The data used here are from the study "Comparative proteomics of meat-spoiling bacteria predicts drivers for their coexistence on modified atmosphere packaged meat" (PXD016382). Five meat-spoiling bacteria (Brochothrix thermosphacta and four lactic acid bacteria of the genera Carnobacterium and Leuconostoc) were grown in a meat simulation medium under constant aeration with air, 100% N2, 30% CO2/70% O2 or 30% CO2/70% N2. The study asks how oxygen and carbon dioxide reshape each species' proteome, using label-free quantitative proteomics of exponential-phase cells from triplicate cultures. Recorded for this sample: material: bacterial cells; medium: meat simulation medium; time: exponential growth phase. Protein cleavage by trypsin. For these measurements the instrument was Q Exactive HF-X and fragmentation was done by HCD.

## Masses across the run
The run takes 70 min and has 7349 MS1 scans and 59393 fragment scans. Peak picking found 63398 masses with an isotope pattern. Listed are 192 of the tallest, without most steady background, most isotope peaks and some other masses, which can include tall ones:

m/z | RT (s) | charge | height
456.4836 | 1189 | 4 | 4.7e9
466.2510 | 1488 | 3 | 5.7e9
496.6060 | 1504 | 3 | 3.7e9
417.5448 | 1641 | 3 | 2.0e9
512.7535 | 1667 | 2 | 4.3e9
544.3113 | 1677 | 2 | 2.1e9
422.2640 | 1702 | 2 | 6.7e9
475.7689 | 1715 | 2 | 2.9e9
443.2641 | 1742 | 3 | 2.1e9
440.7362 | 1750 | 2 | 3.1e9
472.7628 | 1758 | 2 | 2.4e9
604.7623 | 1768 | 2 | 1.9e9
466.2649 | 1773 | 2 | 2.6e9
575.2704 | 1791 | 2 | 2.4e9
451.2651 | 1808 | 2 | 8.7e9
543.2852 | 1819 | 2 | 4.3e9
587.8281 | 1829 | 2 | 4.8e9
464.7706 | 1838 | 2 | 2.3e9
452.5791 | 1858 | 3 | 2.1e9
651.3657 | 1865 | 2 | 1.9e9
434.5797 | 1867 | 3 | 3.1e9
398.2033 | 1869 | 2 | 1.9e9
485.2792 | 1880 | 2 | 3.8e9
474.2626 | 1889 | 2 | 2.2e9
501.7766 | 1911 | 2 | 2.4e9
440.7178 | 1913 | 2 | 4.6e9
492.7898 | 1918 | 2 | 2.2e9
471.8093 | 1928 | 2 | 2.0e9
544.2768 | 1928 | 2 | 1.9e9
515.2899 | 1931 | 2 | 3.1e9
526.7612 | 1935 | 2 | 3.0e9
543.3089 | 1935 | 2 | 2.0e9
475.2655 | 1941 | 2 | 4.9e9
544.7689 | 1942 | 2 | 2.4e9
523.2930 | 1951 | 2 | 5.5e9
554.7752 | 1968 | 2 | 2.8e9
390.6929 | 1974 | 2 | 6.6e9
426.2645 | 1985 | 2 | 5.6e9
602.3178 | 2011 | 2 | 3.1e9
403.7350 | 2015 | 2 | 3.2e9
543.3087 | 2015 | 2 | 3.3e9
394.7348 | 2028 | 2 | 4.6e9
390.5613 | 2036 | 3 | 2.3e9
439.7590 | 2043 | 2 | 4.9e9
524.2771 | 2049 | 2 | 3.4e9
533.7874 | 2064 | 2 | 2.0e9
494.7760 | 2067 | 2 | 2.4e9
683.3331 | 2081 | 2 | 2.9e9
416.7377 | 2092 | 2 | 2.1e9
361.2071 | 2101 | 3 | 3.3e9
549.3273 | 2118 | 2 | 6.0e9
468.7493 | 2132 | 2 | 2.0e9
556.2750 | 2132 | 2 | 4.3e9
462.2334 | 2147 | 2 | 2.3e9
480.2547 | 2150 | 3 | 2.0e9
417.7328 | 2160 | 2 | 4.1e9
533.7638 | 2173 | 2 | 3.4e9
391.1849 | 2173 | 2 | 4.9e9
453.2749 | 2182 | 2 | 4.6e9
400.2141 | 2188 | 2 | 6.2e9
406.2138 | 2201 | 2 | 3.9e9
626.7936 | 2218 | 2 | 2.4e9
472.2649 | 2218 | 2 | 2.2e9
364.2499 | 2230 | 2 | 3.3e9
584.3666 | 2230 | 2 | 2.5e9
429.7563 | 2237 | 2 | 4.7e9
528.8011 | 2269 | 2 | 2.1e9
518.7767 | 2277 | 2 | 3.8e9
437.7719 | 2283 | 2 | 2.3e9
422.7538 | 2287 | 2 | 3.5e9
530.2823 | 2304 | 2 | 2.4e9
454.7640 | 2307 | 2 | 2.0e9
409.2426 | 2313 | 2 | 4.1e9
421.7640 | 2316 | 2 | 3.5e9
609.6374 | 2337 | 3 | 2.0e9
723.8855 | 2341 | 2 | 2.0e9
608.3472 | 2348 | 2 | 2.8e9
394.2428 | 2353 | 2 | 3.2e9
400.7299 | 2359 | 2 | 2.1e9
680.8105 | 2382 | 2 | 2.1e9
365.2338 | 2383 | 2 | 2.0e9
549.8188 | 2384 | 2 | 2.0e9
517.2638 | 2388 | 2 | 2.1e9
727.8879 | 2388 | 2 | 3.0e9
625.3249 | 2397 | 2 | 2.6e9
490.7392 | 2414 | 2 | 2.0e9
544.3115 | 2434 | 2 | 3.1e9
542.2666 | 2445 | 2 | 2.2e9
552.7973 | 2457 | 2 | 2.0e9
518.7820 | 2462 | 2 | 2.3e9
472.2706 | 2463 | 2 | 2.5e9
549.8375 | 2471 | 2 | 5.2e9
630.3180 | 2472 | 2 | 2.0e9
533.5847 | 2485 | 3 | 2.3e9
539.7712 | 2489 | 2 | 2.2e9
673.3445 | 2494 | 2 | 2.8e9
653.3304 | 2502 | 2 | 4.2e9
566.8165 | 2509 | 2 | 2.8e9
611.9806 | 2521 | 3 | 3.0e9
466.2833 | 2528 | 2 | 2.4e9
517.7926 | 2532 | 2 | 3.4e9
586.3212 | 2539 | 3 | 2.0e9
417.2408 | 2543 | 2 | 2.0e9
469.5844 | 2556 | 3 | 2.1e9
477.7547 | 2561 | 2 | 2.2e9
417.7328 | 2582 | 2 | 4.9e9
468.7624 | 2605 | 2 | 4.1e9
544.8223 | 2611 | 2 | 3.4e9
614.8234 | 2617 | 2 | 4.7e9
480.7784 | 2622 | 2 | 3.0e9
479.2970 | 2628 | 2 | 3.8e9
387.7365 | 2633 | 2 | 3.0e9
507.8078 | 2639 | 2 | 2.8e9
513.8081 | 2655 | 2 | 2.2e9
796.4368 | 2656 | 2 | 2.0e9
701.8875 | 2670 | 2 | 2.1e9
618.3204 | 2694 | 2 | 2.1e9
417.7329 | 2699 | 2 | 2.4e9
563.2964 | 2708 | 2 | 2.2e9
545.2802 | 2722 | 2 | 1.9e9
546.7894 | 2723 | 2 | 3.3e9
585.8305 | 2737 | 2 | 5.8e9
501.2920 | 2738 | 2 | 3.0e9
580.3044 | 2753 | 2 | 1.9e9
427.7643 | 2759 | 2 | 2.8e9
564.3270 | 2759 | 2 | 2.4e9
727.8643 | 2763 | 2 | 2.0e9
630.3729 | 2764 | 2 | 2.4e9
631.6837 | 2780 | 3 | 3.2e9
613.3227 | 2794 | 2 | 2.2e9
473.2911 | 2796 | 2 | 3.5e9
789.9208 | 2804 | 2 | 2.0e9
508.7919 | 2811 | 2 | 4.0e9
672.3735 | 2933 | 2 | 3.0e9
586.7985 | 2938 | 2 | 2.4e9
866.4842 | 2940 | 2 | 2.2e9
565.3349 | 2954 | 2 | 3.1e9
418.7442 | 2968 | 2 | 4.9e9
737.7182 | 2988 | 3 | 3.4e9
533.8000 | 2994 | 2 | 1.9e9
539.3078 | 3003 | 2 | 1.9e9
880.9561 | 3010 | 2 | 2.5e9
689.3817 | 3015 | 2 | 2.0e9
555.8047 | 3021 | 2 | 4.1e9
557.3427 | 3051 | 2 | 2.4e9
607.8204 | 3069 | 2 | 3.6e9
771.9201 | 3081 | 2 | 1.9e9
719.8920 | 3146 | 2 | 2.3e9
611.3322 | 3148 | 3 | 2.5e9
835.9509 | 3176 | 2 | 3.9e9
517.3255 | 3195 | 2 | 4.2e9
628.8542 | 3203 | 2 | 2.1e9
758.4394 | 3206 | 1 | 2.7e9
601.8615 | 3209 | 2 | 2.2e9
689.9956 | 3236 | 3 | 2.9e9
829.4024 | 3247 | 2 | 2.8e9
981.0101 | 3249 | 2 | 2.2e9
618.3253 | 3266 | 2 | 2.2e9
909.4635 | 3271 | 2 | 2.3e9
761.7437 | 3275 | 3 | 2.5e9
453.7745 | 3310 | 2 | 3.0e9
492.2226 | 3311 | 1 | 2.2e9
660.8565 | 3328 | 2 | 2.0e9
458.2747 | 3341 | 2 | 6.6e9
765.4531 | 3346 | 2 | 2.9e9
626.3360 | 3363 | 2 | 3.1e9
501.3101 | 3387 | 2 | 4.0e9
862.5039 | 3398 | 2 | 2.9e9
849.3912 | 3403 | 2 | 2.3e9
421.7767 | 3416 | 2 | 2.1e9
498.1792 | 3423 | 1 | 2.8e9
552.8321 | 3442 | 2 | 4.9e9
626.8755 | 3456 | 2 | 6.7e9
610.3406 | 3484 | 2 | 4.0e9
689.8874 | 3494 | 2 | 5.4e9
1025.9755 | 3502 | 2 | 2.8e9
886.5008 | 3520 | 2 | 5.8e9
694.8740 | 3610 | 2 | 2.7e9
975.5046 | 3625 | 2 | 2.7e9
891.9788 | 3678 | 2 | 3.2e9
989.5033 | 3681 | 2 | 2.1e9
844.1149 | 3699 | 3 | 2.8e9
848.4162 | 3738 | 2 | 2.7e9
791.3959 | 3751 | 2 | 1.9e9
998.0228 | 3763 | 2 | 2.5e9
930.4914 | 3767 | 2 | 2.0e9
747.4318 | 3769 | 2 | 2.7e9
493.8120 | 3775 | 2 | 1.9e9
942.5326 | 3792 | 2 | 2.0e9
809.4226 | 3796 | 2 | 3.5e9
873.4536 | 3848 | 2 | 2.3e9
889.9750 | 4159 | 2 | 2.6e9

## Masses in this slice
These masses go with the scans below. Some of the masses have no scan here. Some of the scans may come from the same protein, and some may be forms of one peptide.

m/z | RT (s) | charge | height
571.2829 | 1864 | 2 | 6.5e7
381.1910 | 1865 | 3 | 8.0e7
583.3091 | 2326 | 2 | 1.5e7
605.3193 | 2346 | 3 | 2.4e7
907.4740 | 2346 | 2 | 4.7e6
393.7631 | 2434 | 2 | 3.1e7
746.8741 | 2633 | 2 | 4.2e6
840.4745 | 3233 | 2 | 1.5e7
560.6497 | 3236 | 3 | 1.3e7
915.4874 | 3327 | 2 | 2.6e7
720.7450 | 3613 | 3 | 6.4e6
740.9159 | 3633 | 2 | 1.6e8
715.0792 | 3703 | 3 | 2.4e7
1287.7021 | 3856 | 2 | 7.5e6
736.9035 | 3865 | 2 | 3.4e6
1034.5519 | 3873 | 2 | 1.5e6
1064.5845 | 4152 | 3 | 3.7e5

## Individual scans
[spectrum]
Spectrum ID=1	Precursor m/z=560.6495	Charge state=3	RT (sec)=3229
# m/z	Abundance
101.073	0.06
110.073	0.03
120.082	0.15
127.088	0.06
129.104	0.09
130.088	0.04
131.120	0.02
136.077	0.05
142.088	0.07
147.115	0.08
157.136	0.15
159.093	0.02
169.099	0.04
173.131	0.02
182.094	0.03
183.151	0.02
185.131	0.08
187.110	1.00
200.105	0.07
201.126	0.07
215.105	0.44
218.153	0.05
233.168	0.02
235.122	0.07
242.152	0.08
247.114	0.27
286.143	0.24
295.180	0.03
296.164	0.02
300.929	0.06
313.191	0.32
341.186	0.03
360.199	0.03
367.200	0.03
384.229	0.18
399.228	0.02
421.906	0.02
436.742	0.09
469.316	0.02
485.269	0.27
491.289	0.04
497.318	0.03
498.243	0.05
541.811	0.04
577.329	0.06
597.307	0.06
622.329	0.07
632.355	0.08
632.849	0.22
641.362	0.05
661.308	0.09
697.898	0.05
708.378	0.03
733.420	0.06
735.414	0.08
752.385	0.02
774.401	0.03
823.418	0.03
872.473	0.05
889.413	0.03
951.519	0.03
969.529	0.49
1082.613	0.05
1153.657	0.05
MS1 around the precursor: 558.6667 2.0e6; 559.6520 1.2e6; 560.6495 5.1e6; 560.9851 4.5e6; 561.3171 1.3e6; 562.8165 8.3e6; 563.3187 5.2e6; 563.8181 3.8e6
Possible sequences:
  DVALQALPHLMTTAAK (almost certain)
Protein: Threonine synthase (C122C_0619, A0ABM9V187)
Marked peaks: 147.115: y1, 218.153: y2, 491.289: y5, 622.329: y6, 735.414: y7, 872.473: y8, 436.742: y8^2+, 969.529: y9, 485.269: y9^2+, 1082.613: y10, 541.811: y10^2+, 1153.657: y11, 577.329: y11^2+, 641.362: y12^2+, 697.898: y13^2+, 733.420: y14^2+, 215.105: b2, 286.143: b3, 399.228: b4, 129.104: y1-H2O, 130.088: y1-NH3, 201.126: y2-NH3, 951.519: y9-H2O, 632.355: y12-H2O^2+, 632.849: y12-NH3^2+, 187.110: a2, 157.136: int(AL-CO), 185.131: int(AL), 200.105: int(QA), 235.122: int(PH), 242.152: int(LQ), 313.191: int(ALQ), 384.229: int(ALQA), 101.073: immonium Q, 110.073: immonium H

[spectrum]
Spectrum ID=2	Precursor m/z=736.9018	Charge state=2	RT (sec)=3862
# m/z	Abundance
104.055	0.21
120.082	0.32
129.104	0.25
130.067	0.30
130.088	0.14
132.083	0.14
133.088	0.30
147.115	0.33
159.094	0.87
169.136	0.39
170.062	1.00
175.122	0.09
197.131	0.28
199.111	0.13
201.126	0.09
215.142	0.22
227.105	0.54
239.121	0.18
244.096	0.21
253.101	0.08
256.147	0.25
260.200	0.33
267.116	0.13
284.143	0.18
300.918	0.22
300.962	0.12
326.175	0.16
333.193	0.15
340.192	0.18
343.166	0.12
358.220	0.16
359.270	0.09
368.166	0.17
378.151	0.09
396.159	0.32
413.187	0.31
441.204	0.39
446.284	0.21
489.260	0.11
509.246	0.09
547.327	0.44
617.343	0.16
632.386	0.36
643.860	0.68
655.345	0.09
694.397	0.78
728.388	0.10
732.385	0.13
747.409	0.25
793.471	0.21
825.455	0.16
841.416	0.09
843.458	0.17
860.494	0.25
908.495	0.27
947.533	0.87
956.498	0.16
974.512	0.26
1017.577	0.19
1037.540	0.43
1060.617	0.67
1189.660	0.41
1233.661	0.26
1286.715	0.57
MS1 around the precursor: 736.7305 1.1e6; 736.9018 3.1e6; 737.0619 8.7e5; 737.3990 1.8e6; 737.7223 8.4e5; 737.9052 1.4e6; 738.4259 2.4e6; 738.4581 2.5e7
Possible sequences:
  WPEISLDWSVLK (almost certain)
Protein: Threonine synthase (C122C_0619, A0ABM9V187)
Marked peaks: 147.115: y1, 260.200: y2, 359.270: y3, 632.386: y5, 747.409: y6, 860.494: y7, 947.533: y8, 1060.617: y9, 1189.660: y10, 1286.715: y11, 643.860: y11^2+, 284.143: b2, 413.187: b3, 841.416: b7, 129.104: y1-H2O, 130.088: y1-NH3, 256.147: a2, 728.388: parent-NH3^2+, 340.192: int(PEI), 159.094: immonium W

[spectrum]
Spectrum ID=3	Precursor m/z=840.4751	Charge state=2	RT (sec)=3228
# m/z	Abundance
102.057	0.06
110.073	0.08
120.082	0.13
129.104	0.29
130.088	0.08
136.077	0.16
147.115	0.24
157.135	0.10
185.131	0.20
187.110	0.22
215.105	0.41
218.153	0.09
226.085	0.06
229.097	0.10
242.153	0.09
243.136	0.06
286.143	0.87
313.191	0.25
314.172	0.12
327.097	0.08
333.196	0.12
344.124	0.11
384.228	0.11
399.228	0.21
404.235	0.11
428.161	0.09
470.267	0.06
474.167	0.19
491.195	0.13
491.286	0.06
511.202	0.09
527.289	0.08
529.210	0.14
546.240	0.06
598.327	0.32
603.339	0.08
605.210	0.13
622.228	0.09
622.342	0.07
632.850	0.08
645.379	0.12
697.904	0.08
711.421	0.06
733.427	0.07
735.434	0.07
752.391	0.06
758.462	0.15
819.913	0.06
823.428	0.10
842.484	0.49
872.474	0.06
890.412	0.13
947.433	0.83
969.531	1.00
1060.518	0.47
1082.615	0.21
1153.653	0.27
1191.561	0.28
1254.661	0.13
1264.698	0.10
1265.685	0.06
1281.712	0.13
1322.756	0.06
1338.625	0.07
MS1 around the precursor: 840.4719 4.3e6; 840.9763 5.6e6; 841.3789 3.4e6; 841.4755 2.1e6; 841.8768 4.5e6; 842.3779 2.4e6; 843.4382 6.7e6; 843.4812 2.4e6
Same neutral mass as scan 1, at another charge and at about the same time. Recurring here: that scan's y2, y5, y8, y9, y10, y11, y13^2+ and y14^2+.
Possible sequences:
  DVALQALPHLMTTAAK (almost certain)
Protein: Threonine synthase (C122C_0619, A0ABM9V187)
Marked peaks: 147.115: y1, 218.153: y2, 491.286: y5, 872.474: y8, 969.531: y9, 1082.615: y10, 1153.653: y11, 1281.712: y12, 697.904: y13^2+, 733.427: y14^2+, 215.105: b2, 286.143: b3, 399.228: b4, 527.289: b5, 598.327: b6, 129.104: y1-H2O, 130.088: y1-NH3, 1264.698: y12-NH3, 632.850: y12-NH3^2+, 187.110: a2, 157.135: int(AL-CO), 185.131: int(AL), 242.153: int(LQ), 313.191: int(ALQ), 384.228: int(ALQA), 110.073: immonium H

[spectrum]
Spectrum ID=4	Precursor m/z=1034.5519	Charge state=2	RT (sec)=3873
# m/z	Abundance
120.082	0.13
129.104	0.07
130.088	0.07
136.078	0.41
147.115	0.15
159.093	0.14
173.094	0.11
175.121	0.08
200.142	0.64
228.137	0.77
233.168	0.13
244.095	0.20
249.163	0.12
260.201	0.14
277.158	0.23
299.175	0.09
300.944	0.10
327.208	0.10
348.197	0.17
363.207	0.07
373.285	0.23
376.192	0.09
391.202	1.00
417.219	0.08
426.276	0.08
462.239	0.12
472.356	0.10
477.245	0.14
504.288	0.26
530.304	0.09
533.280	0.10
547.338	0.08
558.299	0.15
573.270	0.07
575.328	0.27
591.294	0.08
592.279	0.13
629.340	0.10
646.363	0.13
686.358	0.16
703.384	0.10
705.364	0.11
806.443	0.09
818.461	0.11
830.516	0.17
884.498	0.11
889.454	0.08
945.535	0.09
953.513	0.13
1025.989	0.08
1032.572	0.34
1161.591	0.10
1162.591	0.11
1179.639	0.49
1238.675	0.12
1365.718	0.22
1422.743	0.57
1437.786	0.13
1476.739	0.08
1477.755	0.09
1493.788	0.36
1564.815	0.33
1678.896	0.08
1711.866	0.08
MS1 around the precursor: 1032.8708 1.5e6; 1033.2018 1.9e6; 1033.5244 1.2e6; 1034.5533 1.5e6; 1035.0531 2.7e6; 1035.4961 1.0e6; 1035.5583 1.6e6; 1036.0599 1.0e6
Possible sequences:
  NIYLAAGWFSDTQEVLLK (almost certain)
Protein: Nucleoside 2-deoxyribosyltransferase (C122C_0373, A0A9Q3SWQ1)
Marked peaks: 147.115: y1, 260.201: y2, 373.285: y3, 472.356: y4, 830.516: y7, 945.535: y8, 1032.572: y9, 1179.639: y10, 1365.718: y11, 1422.743: y12, 1493.788: y13, 1564.815: y14, 228.137: b2, 391.202: b3, 504.288: b4, 575.328: b5, 646.363: b6, 703.384: b7, 129.104: y1-H2O, 130.088: y1-NH3, 1476.739: y13-NH3, 558.299: b5-NH3, 629.340: b6-NH3, 686.358: b7-NH3, 200.142: a2, 363.207: a3, 249.163: int(IY-CO), 277.158: int(IY), 348.197: int(YLA), 120.082: immonium F, 136.078: immonium Y, 159.093: immonium W, 1477.755: y13-NH3 isotope

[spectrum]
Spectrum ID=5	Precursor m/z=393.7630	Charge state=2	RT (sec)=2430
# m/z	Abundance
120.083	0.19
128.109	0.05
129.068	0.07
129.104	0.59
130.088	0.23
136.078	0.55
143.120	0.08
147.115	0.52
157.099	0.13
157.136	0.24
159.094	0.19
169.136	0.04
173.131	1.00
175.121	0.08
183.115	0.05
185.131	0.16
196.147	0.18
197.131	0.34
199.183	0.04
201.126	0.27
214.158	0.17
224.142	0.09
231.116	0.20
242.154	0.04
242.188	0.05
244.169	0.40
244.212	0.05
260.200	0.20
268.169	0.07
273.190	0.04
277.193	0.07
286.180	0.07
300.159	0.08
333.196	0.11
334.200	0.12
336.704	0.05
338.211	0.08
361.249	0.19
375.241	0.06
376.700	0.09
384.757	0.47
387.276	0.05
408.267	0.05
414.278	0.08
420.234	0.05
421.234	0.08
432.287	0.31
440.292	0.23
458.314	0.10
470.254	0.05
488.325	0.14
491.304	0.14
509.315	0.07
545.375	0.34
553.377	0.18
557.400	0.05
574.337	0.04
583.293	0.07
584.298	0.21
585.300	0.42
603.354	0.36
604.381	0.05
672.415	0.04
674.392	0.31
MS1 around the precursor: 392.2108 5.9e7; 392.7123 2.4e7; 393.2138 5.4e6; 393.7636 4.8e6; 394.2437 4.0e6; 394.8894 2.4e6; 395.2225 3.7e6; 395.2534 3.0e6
Possible sequences:
  QILATLK (almost certain)
Protein: Threonine synthase (C122C_0619, A0ABM9V187)
Marked peaks: 147.115: y1, 260.200: y2, 361.249: y3, 432.287: y4, 545.375: y5, 273.190: y5^2+, 242.154: b2, 129.104: y1-H2O, 130.088: y1-NH3, 242.188: y2-H2O, 414.278: y4-H2O, 224.142: b2-H2O, 338.211: b3-NH3, 408.267: b4-H2O, 509.315: b5-H2O, 214.158: a2, 384.757: parent-H2O^2+, 268.169: int(LAT-H2O), 286.180: int(LAT)

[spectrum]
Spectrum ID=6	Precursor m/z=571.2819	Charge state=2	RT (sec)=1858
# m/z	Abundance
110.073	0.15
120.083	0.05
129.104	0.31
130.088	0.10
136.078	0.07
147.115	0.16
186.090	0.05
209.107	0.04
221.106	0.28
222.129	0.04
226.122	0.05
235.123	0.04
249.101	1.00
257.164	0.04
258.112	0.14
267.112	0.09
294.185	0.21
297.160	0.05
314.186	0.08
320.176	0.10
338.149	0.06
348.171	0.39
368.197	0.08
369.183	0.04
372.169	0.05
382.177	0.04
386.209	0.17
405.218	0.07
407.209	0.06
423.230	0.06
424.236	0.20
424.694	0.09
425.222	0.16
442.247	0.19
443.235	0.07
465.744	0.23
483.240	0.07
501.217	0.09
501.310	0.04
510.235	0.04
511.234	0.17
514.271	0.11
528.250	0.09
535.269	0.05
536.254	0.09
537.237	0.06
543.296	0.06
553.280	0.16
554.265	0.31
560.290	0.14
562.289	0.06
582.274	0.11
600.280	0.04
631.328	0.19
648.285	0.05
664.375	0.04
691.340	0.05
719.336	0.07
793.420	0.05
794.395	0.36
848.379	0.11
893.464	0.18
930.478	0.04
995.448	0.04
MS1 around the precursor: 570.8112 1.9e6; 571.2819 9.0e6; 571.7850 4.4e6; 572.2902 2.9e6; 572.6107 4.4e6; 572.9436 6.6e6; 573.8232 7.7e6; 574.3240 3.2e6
Possible sequences:
  [Gln->pyro-Glu]-QHVYAHEFK (almost certain)
Protein: UTP--glucose-1-phosphate uridylyltransferase (galU, A0A9Q3XU18)
Marked peaks: 147.115: y1, 294.185: y2, 423.230: y3, 560.290: y4, 631.328: y5, 794.395: y6, 893.464: y7, 249.101: b2, 348.171: b3, 511.234: b4, 582.274: b5, 719.336: b6, 848.379: b7, 424.694: b7^2+, 995.448: b8, 129.104: y1-H2O, 130.088: y1-NH3, 405.218: y3-H2O, 221.106: a2, 320.176: a3, 483.240: a4, 691.340: a6, 209.107: int(AH), 267.112: int(HE), 338.149: int(AHE), 372.169: int(YAH), 501.217: int(YAHE), 110.073: immonium H, 120.083: immonium F, 136.078: immonium Y

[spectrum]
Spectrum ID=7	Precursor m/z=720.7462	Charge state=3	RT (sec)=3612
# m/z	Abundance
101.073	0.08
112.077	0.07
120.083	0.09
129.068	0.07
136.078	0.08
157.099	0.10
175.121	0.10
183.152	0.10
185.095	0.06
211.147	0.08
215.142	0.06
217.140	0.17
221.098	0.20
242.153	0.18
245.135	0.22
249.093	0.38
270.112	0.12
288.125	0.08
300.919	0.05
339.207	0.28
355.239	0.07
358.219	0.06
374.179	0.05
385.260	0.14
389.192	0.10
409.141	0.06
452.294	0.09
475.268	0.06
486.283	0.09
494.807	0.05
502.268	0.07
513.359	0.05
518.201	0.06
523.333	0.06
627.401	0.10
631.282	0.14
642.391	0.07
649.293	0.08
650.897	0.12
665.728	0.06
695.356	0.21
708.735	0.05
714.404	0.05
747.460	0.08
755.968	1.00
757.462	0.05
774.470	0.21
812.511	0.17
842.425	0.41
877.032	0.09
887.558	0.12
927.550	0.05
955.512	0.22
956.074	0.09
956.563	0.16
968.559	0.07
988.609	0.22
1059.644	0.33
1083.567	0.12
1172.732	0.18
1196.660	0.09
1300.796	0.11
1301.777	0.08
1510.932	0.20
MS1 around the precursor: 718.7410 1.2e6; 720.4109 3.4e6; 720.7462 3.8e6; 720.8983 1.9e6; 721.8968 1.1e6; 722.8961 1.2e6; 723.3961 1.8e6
Possible sequences:
  M[Oxidation]TGTEIPIQIATLFNKPIR via the M+1 peak (almost certain)
Protein: Threonine synthase (C122C_0619, A0ABM9V187)
Marked peaks: 175.121: y1, 385.260: y3, 513.359: y4, 627.401: y5, 774.470: y6, 887.558: y7, 988.609: y8, 494.807: y8^2+, 1059.644: y9, 1172.732: y10, 1300.796: y11, 650.897: y11^2+, 1510.932: y13, 755.968: y13^2+, 812.511: y14^2+, 877.032: y15^2+, 927.550: y16^2+, 956.074: y17^2+, 249.093: b2, 649.293: b6, 642.391: y11-NH3^2+, 747.460: y13-NH3^2+, 185.095: b2-CH4SO, 518.201: b5-H2O, 631.282: b6-H2O, 221.098: a2, 714.404: parent-H2O^3+, 183.152: int(IP-CO), 211.147: int(IP), 215.142: int(TL), 242.153: int(IQ), 270.112: int(GTE-H2O), 288.125: int(GTE), 339.207: int(PIQ), 355.239: int(IQI), 452.294: int(IPIQ), 523.333: int(PIQIA), 101.073: immonium Q, 120.083: immonium F

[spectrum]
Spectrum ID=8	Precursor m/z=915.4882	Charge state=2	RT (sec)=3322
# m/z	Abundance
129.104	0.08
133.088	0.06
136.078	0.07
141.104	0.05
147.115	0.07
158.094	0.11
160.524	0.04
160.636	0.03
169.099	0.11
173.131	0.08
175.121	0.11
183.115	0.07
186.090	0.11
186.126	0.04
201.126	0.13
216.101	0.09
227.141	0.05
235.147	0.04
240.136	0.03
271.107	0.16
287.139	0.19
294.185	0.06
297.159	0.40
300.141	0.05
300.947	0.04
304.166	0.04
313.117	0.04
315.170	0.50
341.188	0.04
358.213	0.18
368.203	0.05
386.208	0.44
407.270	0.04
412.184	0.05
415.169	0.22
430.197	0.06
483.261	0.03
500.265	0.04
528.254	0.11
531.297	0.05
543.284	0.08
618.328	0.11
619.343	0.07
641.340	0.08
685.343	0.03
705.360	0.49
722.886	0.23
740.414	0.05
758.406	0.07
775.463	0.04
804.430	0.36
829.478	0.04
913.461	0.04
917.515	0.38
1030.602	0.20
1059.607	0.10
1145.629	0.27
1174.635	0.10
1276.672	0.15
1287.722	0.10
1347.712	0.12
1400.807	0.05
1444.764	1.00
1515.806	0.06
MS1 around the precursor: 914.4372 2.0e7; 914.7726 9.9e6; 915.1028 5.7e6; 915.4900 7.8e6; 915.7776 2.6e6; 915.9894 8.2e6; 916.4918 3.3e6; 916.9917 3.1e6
Possible sequences:
  VTNAPAMDILVSSNLER (almost certain)
Protein: Threonine synthase (C122C_0619, A0ABM9V187)
Marked peaks: 175.121: y1, 304.166: y2, 531.297: y4, 618.328: y5, 705.360: y6, 804.430: y7, 917.515: y8, 1030.602: y9, 1145.629: y10, 1276.672: y11, 1347.712: y12, 1444.764: y13, 722.886: y13^2+, 1515.806: y14, 758.406: y14^2+, 201.126: b2, 315.170: b3, 386.208: b4, 483.261: b5, 685.343: b7, 913.461: b9, 158.094: y1-NH3, 287.139: y2-NH3, 183.115: b2-H2O, 297.159: b3-H2O, 173.131: a2, 358.213: a4, 141.104: int(AP-CO), 169.099: int(AP), 186.090: int(NA), 216.101: int(TN), 240.136: int(APA), 300.141: int(PAM), 415.169: int(PAMD), 528.254: int(PAMDI), 641.340: int(PAMDIL)

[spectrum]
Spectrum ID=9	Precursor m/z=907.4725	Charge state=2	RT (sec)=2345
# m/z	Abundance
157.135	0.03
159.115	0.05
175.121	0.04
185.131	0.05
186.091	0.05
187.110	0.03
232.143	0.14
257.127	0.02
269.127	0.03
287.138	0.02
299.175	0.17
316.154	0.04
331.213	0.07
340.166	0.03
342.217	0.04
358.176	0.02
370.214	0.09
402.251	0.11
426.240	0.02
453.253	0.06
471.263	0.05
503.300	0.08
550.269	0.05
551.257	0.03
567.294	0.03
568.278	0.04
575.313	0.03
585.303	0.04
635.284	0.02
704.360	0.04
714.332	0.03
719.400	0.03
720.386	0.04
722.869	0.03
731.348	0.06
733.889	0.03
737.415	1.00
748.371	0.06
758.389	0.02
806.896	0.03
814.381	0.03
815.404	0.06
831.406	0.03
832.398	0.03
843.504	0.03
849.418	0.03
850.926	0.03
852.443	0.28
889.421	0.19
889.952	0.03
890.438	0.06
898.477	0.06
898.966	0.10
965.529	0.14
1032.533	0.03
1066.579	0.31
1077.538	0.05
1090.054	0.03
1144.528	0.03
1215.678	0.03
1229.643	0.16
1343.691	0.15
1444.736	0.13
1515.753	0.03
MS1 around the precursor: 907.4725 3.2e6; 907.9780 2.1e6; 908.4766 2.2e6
Possible sequences:
  IANATNYTIDPHTAVGR (almost certain)
Protein: Threonine synthase (C122C_0619, A0ABM9V187)
Marked peaks: 175.121: y1, 232.143: y2, 331.213: y3, 402.251: y4, 503.300: y5, 737.415: y7, 852.443: y8, 965.529: y9, 1066.579: y10, 1229.643: y11, 1343.691: y12, 1444.736: y13, 722.869: y13^2+, 758.389: y14^2+, 850.926: y16^2+, 185.131: b2, 299.175: b3, 370.214: b4, 471.263: b5, 585.303: b6, 748.371: b7, 849.418: b8, 1077.538: b10, 719.400: y7-H2O, 720.386: y7-NH3, 806.896: y15-NH3^2+, 453.253: b5-H2O, 567.294: b6-H2O, 568.278: b6-NH3, 731.348: b7-NH3, 831.406: b8-H2O, 832.398: b8-NH3, 157.135: a2, 342.217: a4, 898.477: parent-H2O^2+, 898.966: parent-NH3^2+, 186.091: int(AN), 257.127: int(ANA), 269.127: int(NAT-H2O), 287.138: int(NAT), 358.176: int(ANAT)

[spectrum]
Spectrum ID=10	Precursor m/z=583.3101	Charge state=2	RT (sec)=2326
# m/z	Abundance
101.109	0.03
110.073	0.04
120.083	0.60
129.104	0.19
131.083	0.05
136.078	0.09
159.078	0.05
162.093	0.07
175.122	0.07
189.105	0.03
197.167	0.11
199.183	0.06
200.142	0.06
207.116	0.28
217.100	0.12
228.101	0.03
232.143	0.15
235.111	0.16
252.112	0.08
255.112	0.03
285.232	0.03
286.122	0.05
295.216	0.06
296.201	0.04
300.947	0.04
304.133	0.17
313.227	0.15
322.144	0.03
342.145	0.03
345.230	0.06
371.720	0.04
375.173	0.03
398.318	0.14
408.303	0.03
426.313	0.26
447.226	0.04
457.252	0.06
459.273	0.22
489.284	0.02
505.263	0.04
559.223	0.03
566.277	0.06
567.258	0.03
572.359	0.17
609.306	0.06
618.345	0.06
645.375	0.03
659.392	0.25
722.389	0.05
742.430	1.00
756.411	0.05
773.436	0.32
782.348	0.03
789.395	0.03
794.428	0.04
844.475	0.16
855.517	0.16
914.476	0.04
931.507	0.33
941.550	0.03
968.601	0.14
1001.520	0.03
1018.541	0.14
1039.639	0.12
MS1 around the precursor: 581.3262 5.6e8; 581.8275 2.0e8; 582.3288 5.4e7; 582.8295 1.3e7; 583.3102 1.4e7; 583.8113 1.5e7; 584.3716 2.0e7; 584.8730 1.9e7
Possible sequences:
  FSSANSINIGR (almost certain)
Protein: Threonine synthase (C122C_0619, A0ABM9V187)
Marked peaks: 175.122: y1, 232.143: y2, 345.230: y3, 459.273: y4, 572.359: y5, 659.392: y6, 773.436: y7, 844.475: y8, 931.507: y9, 1018.541: y10, 235.111: b2, 322.144: b3, 756.411: y7-NH3, 914.476: y9-NH3, 457.252: y9-H2O^2+, 1001.520: y10-NH3, 217.100: b2-H2O, 304.133: b3-H2O, 375.173: b4-H2O, 207.116: a2, 131.083: int(SA-CO), 159.078: int(SA), 120.083: immonium F

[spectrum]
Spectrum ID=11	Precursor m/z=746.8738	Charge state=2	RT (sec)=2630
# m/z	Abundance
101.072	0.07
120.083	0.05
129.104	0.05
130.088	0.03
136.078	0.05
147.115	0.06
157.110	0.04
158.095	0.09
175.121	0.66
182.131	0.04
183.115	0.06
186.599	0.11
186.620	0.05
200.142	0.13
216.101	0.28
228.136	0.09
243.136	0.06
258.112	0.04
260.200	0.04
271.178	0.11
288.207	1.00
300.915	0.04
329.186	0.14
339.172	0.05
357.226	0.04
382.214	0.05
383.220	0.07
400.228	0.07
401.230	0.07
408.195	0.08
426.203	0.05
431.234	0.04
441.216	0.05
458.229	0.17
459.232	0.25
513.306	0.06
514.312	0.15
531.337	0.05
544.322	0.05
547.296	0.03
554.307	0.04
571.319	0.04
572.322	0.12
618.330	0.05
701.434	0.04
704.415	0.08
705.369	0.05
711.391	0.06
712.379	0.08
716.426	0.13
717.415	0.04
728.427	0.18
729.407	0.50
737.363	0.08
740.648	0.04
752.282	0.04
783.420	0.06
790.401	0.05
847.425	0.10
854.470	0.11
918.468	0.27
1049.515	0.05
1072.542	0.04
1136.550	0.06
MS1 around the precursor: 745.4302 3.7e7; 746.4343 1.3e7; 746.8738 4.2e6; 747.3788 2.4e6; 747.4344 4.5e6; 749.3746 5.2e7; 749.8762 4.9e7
Possible sequences: no confident match

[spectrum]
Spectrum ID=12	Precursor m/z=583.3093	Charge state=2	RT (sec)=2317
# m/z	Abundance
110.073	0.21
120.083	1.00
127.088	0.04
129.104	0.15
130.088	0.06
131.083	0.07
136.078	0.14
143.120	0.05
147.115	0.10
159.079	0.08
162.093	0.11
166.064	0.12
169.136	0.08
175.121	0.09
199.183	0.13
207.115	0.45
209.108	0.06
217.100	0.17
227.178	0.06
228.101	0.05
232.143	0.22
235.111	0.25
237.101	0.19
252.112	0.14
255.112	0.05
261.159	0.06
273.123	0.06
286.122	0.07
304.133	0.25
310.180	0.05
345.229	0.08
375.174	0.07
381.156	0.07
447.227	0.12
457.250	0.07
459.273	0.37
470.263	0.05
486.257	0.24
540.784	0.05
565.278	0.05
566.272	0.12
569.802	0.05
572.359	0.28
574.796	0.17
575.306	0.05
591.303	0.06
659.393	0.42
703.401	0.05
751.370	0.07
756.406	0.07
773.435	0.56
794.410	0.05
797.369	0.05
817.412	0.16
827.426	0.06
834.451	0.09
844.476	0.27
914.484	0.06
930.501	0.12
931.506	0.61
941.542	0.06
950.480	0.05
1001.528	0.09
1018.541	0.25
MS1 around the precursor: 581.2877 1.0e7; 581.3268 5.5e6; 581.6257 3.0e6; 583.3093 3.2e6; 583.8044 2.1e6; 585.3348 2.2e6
The same precursor as scan 10 and at about the same time. The peaks in common include that scan's y3, y4, y5, y6, y7, y8, y9 and y10.
Possible sequences:
  FSSANSINIGR (almost certain)
Protein: Threonine synthase (C122C_0619, A0ABM9V187)
Marked peaks: 175.121: y1, 232.143: y2, 345.229: y3, 459.273: y4, 572.359: y5, 659.393: y6, 773.435: y7, 844.476: y8, 931.506: y9, 1018.541: y10, 235.111: b2, 756.406: y7-NH3, 914.484: y9-NH3, 457.250: y9-H2O^2+, 217.100: b2-H2O, 304.133: b3-H2O, 375.174: b4-H2O, 207.115: a2, 574.796: parent-NH3^2+, 131.083: int(SA-CO), 159.079: int(SA), 255.112: int(SAN-H2O), 273.123: int(SAN), 120.083: immonium F

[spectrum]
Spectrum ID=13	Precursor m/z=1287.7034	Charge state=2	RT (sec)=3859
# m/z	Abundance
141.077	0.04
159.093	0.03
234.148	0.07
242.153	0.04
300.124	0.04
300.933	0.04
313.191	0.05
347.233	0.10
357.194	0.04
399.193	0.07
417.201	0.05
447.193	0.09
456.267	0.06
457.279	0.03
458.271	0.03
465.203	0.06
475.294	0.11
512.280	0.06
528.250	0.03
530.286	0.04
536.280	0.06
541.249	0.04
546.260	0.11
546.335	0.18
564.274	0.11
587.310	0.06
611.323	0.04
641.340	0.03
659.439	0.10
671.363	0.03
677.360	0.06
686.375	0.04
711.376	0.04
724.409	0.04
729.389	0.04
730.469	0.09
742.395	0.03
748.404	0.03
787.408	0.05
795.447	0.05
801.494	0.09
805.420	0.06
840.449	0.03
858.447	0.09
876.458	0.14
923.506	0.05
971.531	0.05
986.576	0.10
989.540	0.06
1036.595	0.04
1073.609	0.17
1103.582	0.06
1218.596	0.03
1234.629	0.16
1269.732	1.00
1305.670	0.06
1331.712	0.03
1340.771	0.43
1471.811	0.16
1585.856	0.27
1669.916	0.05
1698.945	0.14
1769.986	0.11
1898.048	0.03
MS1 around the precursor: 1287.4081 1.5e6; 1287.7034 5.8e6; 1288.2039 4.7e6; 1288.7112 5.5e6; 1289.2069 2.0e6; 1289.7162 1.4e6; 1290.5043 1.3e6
Possible sequences:
  FSETVLQALNMAPVSGQAALAQLSK (almost certain)
Protein: Threonine synthase (C122C_0619, A0ABM9V187)
Marked peaks: 234.148: y2, 347.233: y3, 475.294: y4, 546.335: y5, 801.494: y8, 986.576: y10, 1073.609: y11, 1269.732: y13, 1340.771: y14, 1471.811: y15, 1585.856: y16, 1698.945: y17, 1769.986: y18, 1898.048: y19, 465.203: b4, 564.274: b5, 677.360: b6, 805.420: b7, 876.458: b8, 989.540: b9, 1103.582: b10, 1234.629: b11, 1305.670: b12, 457.279: y4-H2O, 458.271: y4-NH3, 447.193: b4-H2O, 546.260: b5-H2O, 787.408: b7-H2O, 858.447: b8-H2O, 971.531: b9-H2O, 536.280: a5, 242.153: int(LQ), 313.191: int(LQA), 417.201: int(SETV)

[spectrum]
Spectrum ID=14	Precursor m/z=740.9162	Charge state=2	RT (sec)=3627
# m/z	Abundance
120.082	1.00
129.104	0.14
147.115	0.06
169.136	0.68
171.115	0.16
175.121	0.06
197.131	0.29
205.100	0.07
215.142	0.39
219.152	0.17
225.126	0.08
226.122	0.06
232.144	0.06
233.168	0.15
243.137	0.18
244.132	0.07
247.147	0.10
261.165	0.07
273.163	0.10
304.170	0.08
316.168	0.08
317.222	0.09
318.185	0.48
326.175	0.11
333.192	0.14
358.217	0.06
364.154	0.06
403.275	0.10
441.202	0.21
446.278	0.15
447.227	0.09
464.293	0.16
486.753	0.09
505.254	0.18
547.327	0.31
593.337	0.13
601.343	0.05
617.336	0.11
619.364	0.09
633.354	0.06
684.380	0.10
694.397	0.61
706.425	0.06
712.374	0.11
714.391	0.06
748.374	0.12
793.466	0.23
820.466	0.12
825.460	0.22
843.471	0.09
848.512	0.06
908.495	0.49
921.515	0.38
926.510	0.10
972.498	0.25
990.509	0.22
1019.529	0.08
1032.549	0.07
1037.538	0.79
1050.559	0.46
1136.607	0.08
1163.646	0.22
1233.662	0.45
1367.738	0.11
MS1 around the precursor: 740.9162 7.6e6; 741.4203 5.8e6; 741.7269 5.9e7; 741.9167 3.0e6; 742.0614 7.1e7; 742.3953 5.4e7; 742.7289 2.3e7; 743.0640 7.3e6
Possible sequences:
  IGFLETNIEFGLK (almost certain)
Protein: UTP--glucose-1-phosphate uridylyltransferase (galU, A0A9Q3XU18)
Marked peaks: 147.115: y1, 317.222: y3, 464.293: y4, 593.337: y5, 706.425: y6, 820.466: y7, 921.515: y8, 1050.559: y9, 1163.646: y10, 1367.738: y12, 171.115: b2, 318.185: b3, 129.104: y1-H2O, 446.278: y4-H2O, 1032.549: y9-H2O, 447.227: int(GFLE), 120.082: immonium F

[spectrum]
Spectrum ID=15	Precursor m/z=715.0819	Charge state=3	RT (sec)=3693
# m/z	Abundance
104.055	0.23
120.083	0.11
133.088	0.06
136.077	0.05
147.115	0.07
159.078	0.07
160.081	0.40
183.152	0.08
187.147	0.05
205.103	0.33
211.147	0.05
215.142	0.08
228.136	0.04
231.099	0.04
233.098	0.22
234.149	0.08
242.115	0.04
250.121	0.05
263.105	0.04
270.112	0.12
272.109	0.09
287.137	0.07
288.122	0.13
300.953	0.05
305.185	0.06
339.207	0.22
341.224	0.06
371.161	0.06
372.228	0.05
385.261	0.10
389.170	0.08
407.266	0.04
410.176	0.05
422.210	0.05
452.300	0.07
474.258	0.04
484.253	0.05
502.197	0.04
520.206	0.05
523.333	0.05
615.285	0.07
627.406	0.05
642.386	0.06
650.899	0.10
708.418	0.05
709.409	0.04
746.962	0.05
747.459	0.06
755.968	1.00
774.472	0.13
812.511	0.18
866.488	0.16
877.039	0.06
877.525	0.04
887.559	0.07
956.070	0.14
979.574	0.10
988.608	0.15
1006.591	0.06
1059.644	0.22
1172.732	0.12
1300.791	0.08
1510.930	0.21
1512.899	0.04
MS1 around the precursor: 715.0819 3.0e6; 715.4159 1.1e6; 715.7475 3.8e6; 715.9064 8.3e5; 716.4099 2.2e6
Possible sequences:
  MTGTEIPIQIATLFNKPIR (almost certain)
Protein: Threonine synthase (C122C_0619, A0ABM9V187)
Marked peaks: 385.261: y3, 627.406: y5, 774.472: y6, 887.559: y7, 988.608: y8, 1059.644: y9, 1172.732: y10, 1300.791: y11, 650.899: y11^2+, 1510.930: y13, 755.968: y13^2+, 812.511: y14^2+, 877.039: y15^2+, 956.070: y17^2+, 1006.591: y18^2+, 233.098: b2, 642.386: y11-NH3^2+, 746.962: y13-H2O^2+, 747.459: y13-NH3^2+, 272.109: b3-H2O, 615.285: b6-H2O, 205.103: a2, 709.409: parent-NH3^3+, 159.078: int(TG), 183.152: int(IP-CO), 187.147: int(TL-CO), 211.147: int(IP), 215.142: int(TL), 231.099: int(TE), 270.112: int(GTE-H2O), 288.122: int(GTE), 339.207: int(PIQ), 389.170: int(TGTE), 523.333: int(PIQIA), 104.055: immonium M, 120.083: immonium F

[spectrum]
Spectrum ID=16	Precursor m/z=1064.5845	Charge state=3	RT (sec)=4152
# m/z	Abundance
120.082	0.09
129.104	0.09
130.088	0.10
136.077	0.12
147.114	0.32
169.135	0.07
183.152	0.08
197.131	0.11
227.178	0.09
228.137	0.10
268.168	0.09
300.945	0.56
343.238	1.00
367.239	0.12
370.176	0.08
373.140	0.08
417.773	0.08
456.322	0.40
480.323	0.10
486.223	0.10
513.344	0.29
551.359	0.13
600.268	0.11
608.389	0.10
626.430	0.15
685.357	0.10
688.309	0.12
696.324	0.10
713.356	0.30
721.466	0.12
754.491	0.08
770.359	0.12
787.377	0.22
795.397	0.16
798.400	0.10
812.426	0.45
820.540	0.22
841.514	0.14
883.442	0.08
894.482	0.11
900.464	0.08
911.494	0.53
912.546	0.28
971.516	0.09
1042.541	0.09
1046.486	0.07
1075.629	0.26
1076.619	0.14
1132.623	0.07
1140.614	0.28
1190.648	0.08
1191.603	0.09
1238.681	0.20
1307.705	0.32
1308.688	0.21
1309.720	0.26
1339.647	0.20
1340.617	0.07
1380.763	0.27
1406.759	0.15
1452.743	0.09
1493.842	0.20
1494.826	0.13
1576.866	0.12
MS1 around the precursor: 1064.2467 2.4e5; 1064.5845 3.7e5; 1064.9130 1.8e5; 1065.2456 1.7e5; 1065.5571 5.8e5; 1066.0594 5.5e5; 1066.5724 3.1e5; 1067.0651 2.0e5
Possible sequences:
  AGDEINIVVPTGNFGNVLAAYYASQIGLPVK via the M+1 peak (almost certain)
Protein: Threonine synthase (C122C_0619, A0ABM9V187)
Marked peaks: 147.114: y1, 343.238: y3, 456.322: y4, 513.344: y5, 626.430: y6, 754.491: y7, 841.514: y8, 912.546: y9, 1075.629: y10, 1238.681: y11, 1309.720: y12, 1380.763: y13, 1493.842: y14, 1140.614: y22^2+, 373.140: b4, 486.223: b5, 600.268: b6, 713.356: b7, 812.426: b8, 911.494: b9, 129.104: y1-H2O, 130.088: y1-NH3, 696.324: b7-NH3, 795.397: b8-NH3, 685.357: a7, 169.135: int(VP-CO), 197.131: int(VP), 228.137: int(IN), 268.168: int(GLP), 367.239: int(GLPV), 370.176: int(PTGN), 120.082: immonium F, 136.077: immonium Y

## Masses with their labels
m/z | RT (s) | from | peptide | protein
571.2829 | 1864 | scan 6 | [Gln->pyro-Glu]-QHVYAHEFK | galU
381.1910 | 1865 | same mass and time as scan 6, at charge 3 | [Gln->pyro-Glu]-QHVYAHEFK | galU
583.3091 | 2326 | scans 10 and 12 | FSSANSINIGR | Threonine synthase (A0ABM9V187)
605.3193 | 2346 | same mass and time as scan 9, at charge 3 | IANATNYTIDPHTAVGR | Threonine synthase (A0ABM9V187)
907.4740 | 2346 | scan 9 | IANATNYTIDPHTAVGR | Threonine synthase (A0ABM9V187)
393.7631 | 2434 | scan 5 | QILATLK | Threonine synthase (A0ABM9V187)
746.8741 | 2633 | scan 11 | unknown | -
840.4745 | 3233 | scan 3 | DVALQALPHLMTTAAK | Threonine synthase (A0ABM9V187)
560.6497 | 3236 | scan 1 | DVALQALPHLMTTAAK | Threonine synthase (A0ABM9V187)
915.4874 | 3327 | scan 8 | VTNAPAMDILVSSNLER | Threonine synthase (A0ABM9V187)
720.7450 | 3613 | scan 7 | M[Oxidation]TGTEIPIQIATLFNKPIR via the M+1 peak | Threonine synthase (A0ABM9V187)
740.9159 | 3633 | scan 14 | IGFLETNIEFGLK | galU
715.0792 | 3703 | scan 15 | MTGTEIPIQIATLFNKPIR | Threonine synthase (A0ABM9V187)
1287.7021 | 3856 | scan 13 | FSETVLQALNMAPVSGQAALAQLSK | Threonine synthase (A0ABM9V187)
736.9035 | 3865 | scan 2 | WPEISLDWSVLK | Threonine synthase (A0ABM9V187)
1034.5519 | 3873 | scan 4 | NIYLAAGWFSDTQEVLLK | Nucleoside 2-deoxyribosyltransferase (A0A9Q3SWQ1)
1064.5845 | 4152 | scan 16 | AGDEINIVVPTGNFGNVLAAYYASQIGLPVK via the M+1 peak | Threonine synthase (A0ABM9V187)

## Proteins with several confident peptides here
- Scans 1, 2, 3, 5, 7, 8, 9, 10, 12, 13, 15 and 16: 9 peptides of Threonine synthase (C122C_0619, A0ABM9V187). These scans cover residues 36-47, 112-127, 222-232, 255-285, 314-330, 386-402, 425-468 and 477-483 of its 487 residues.
- Scans 6 and 14: 2 peptides of UTP--glucose-1-phosphate uridylyltransferase (galU, A0A9Q3XU18). These scans cover residues 241-249 and 259-271 of its 290 residues.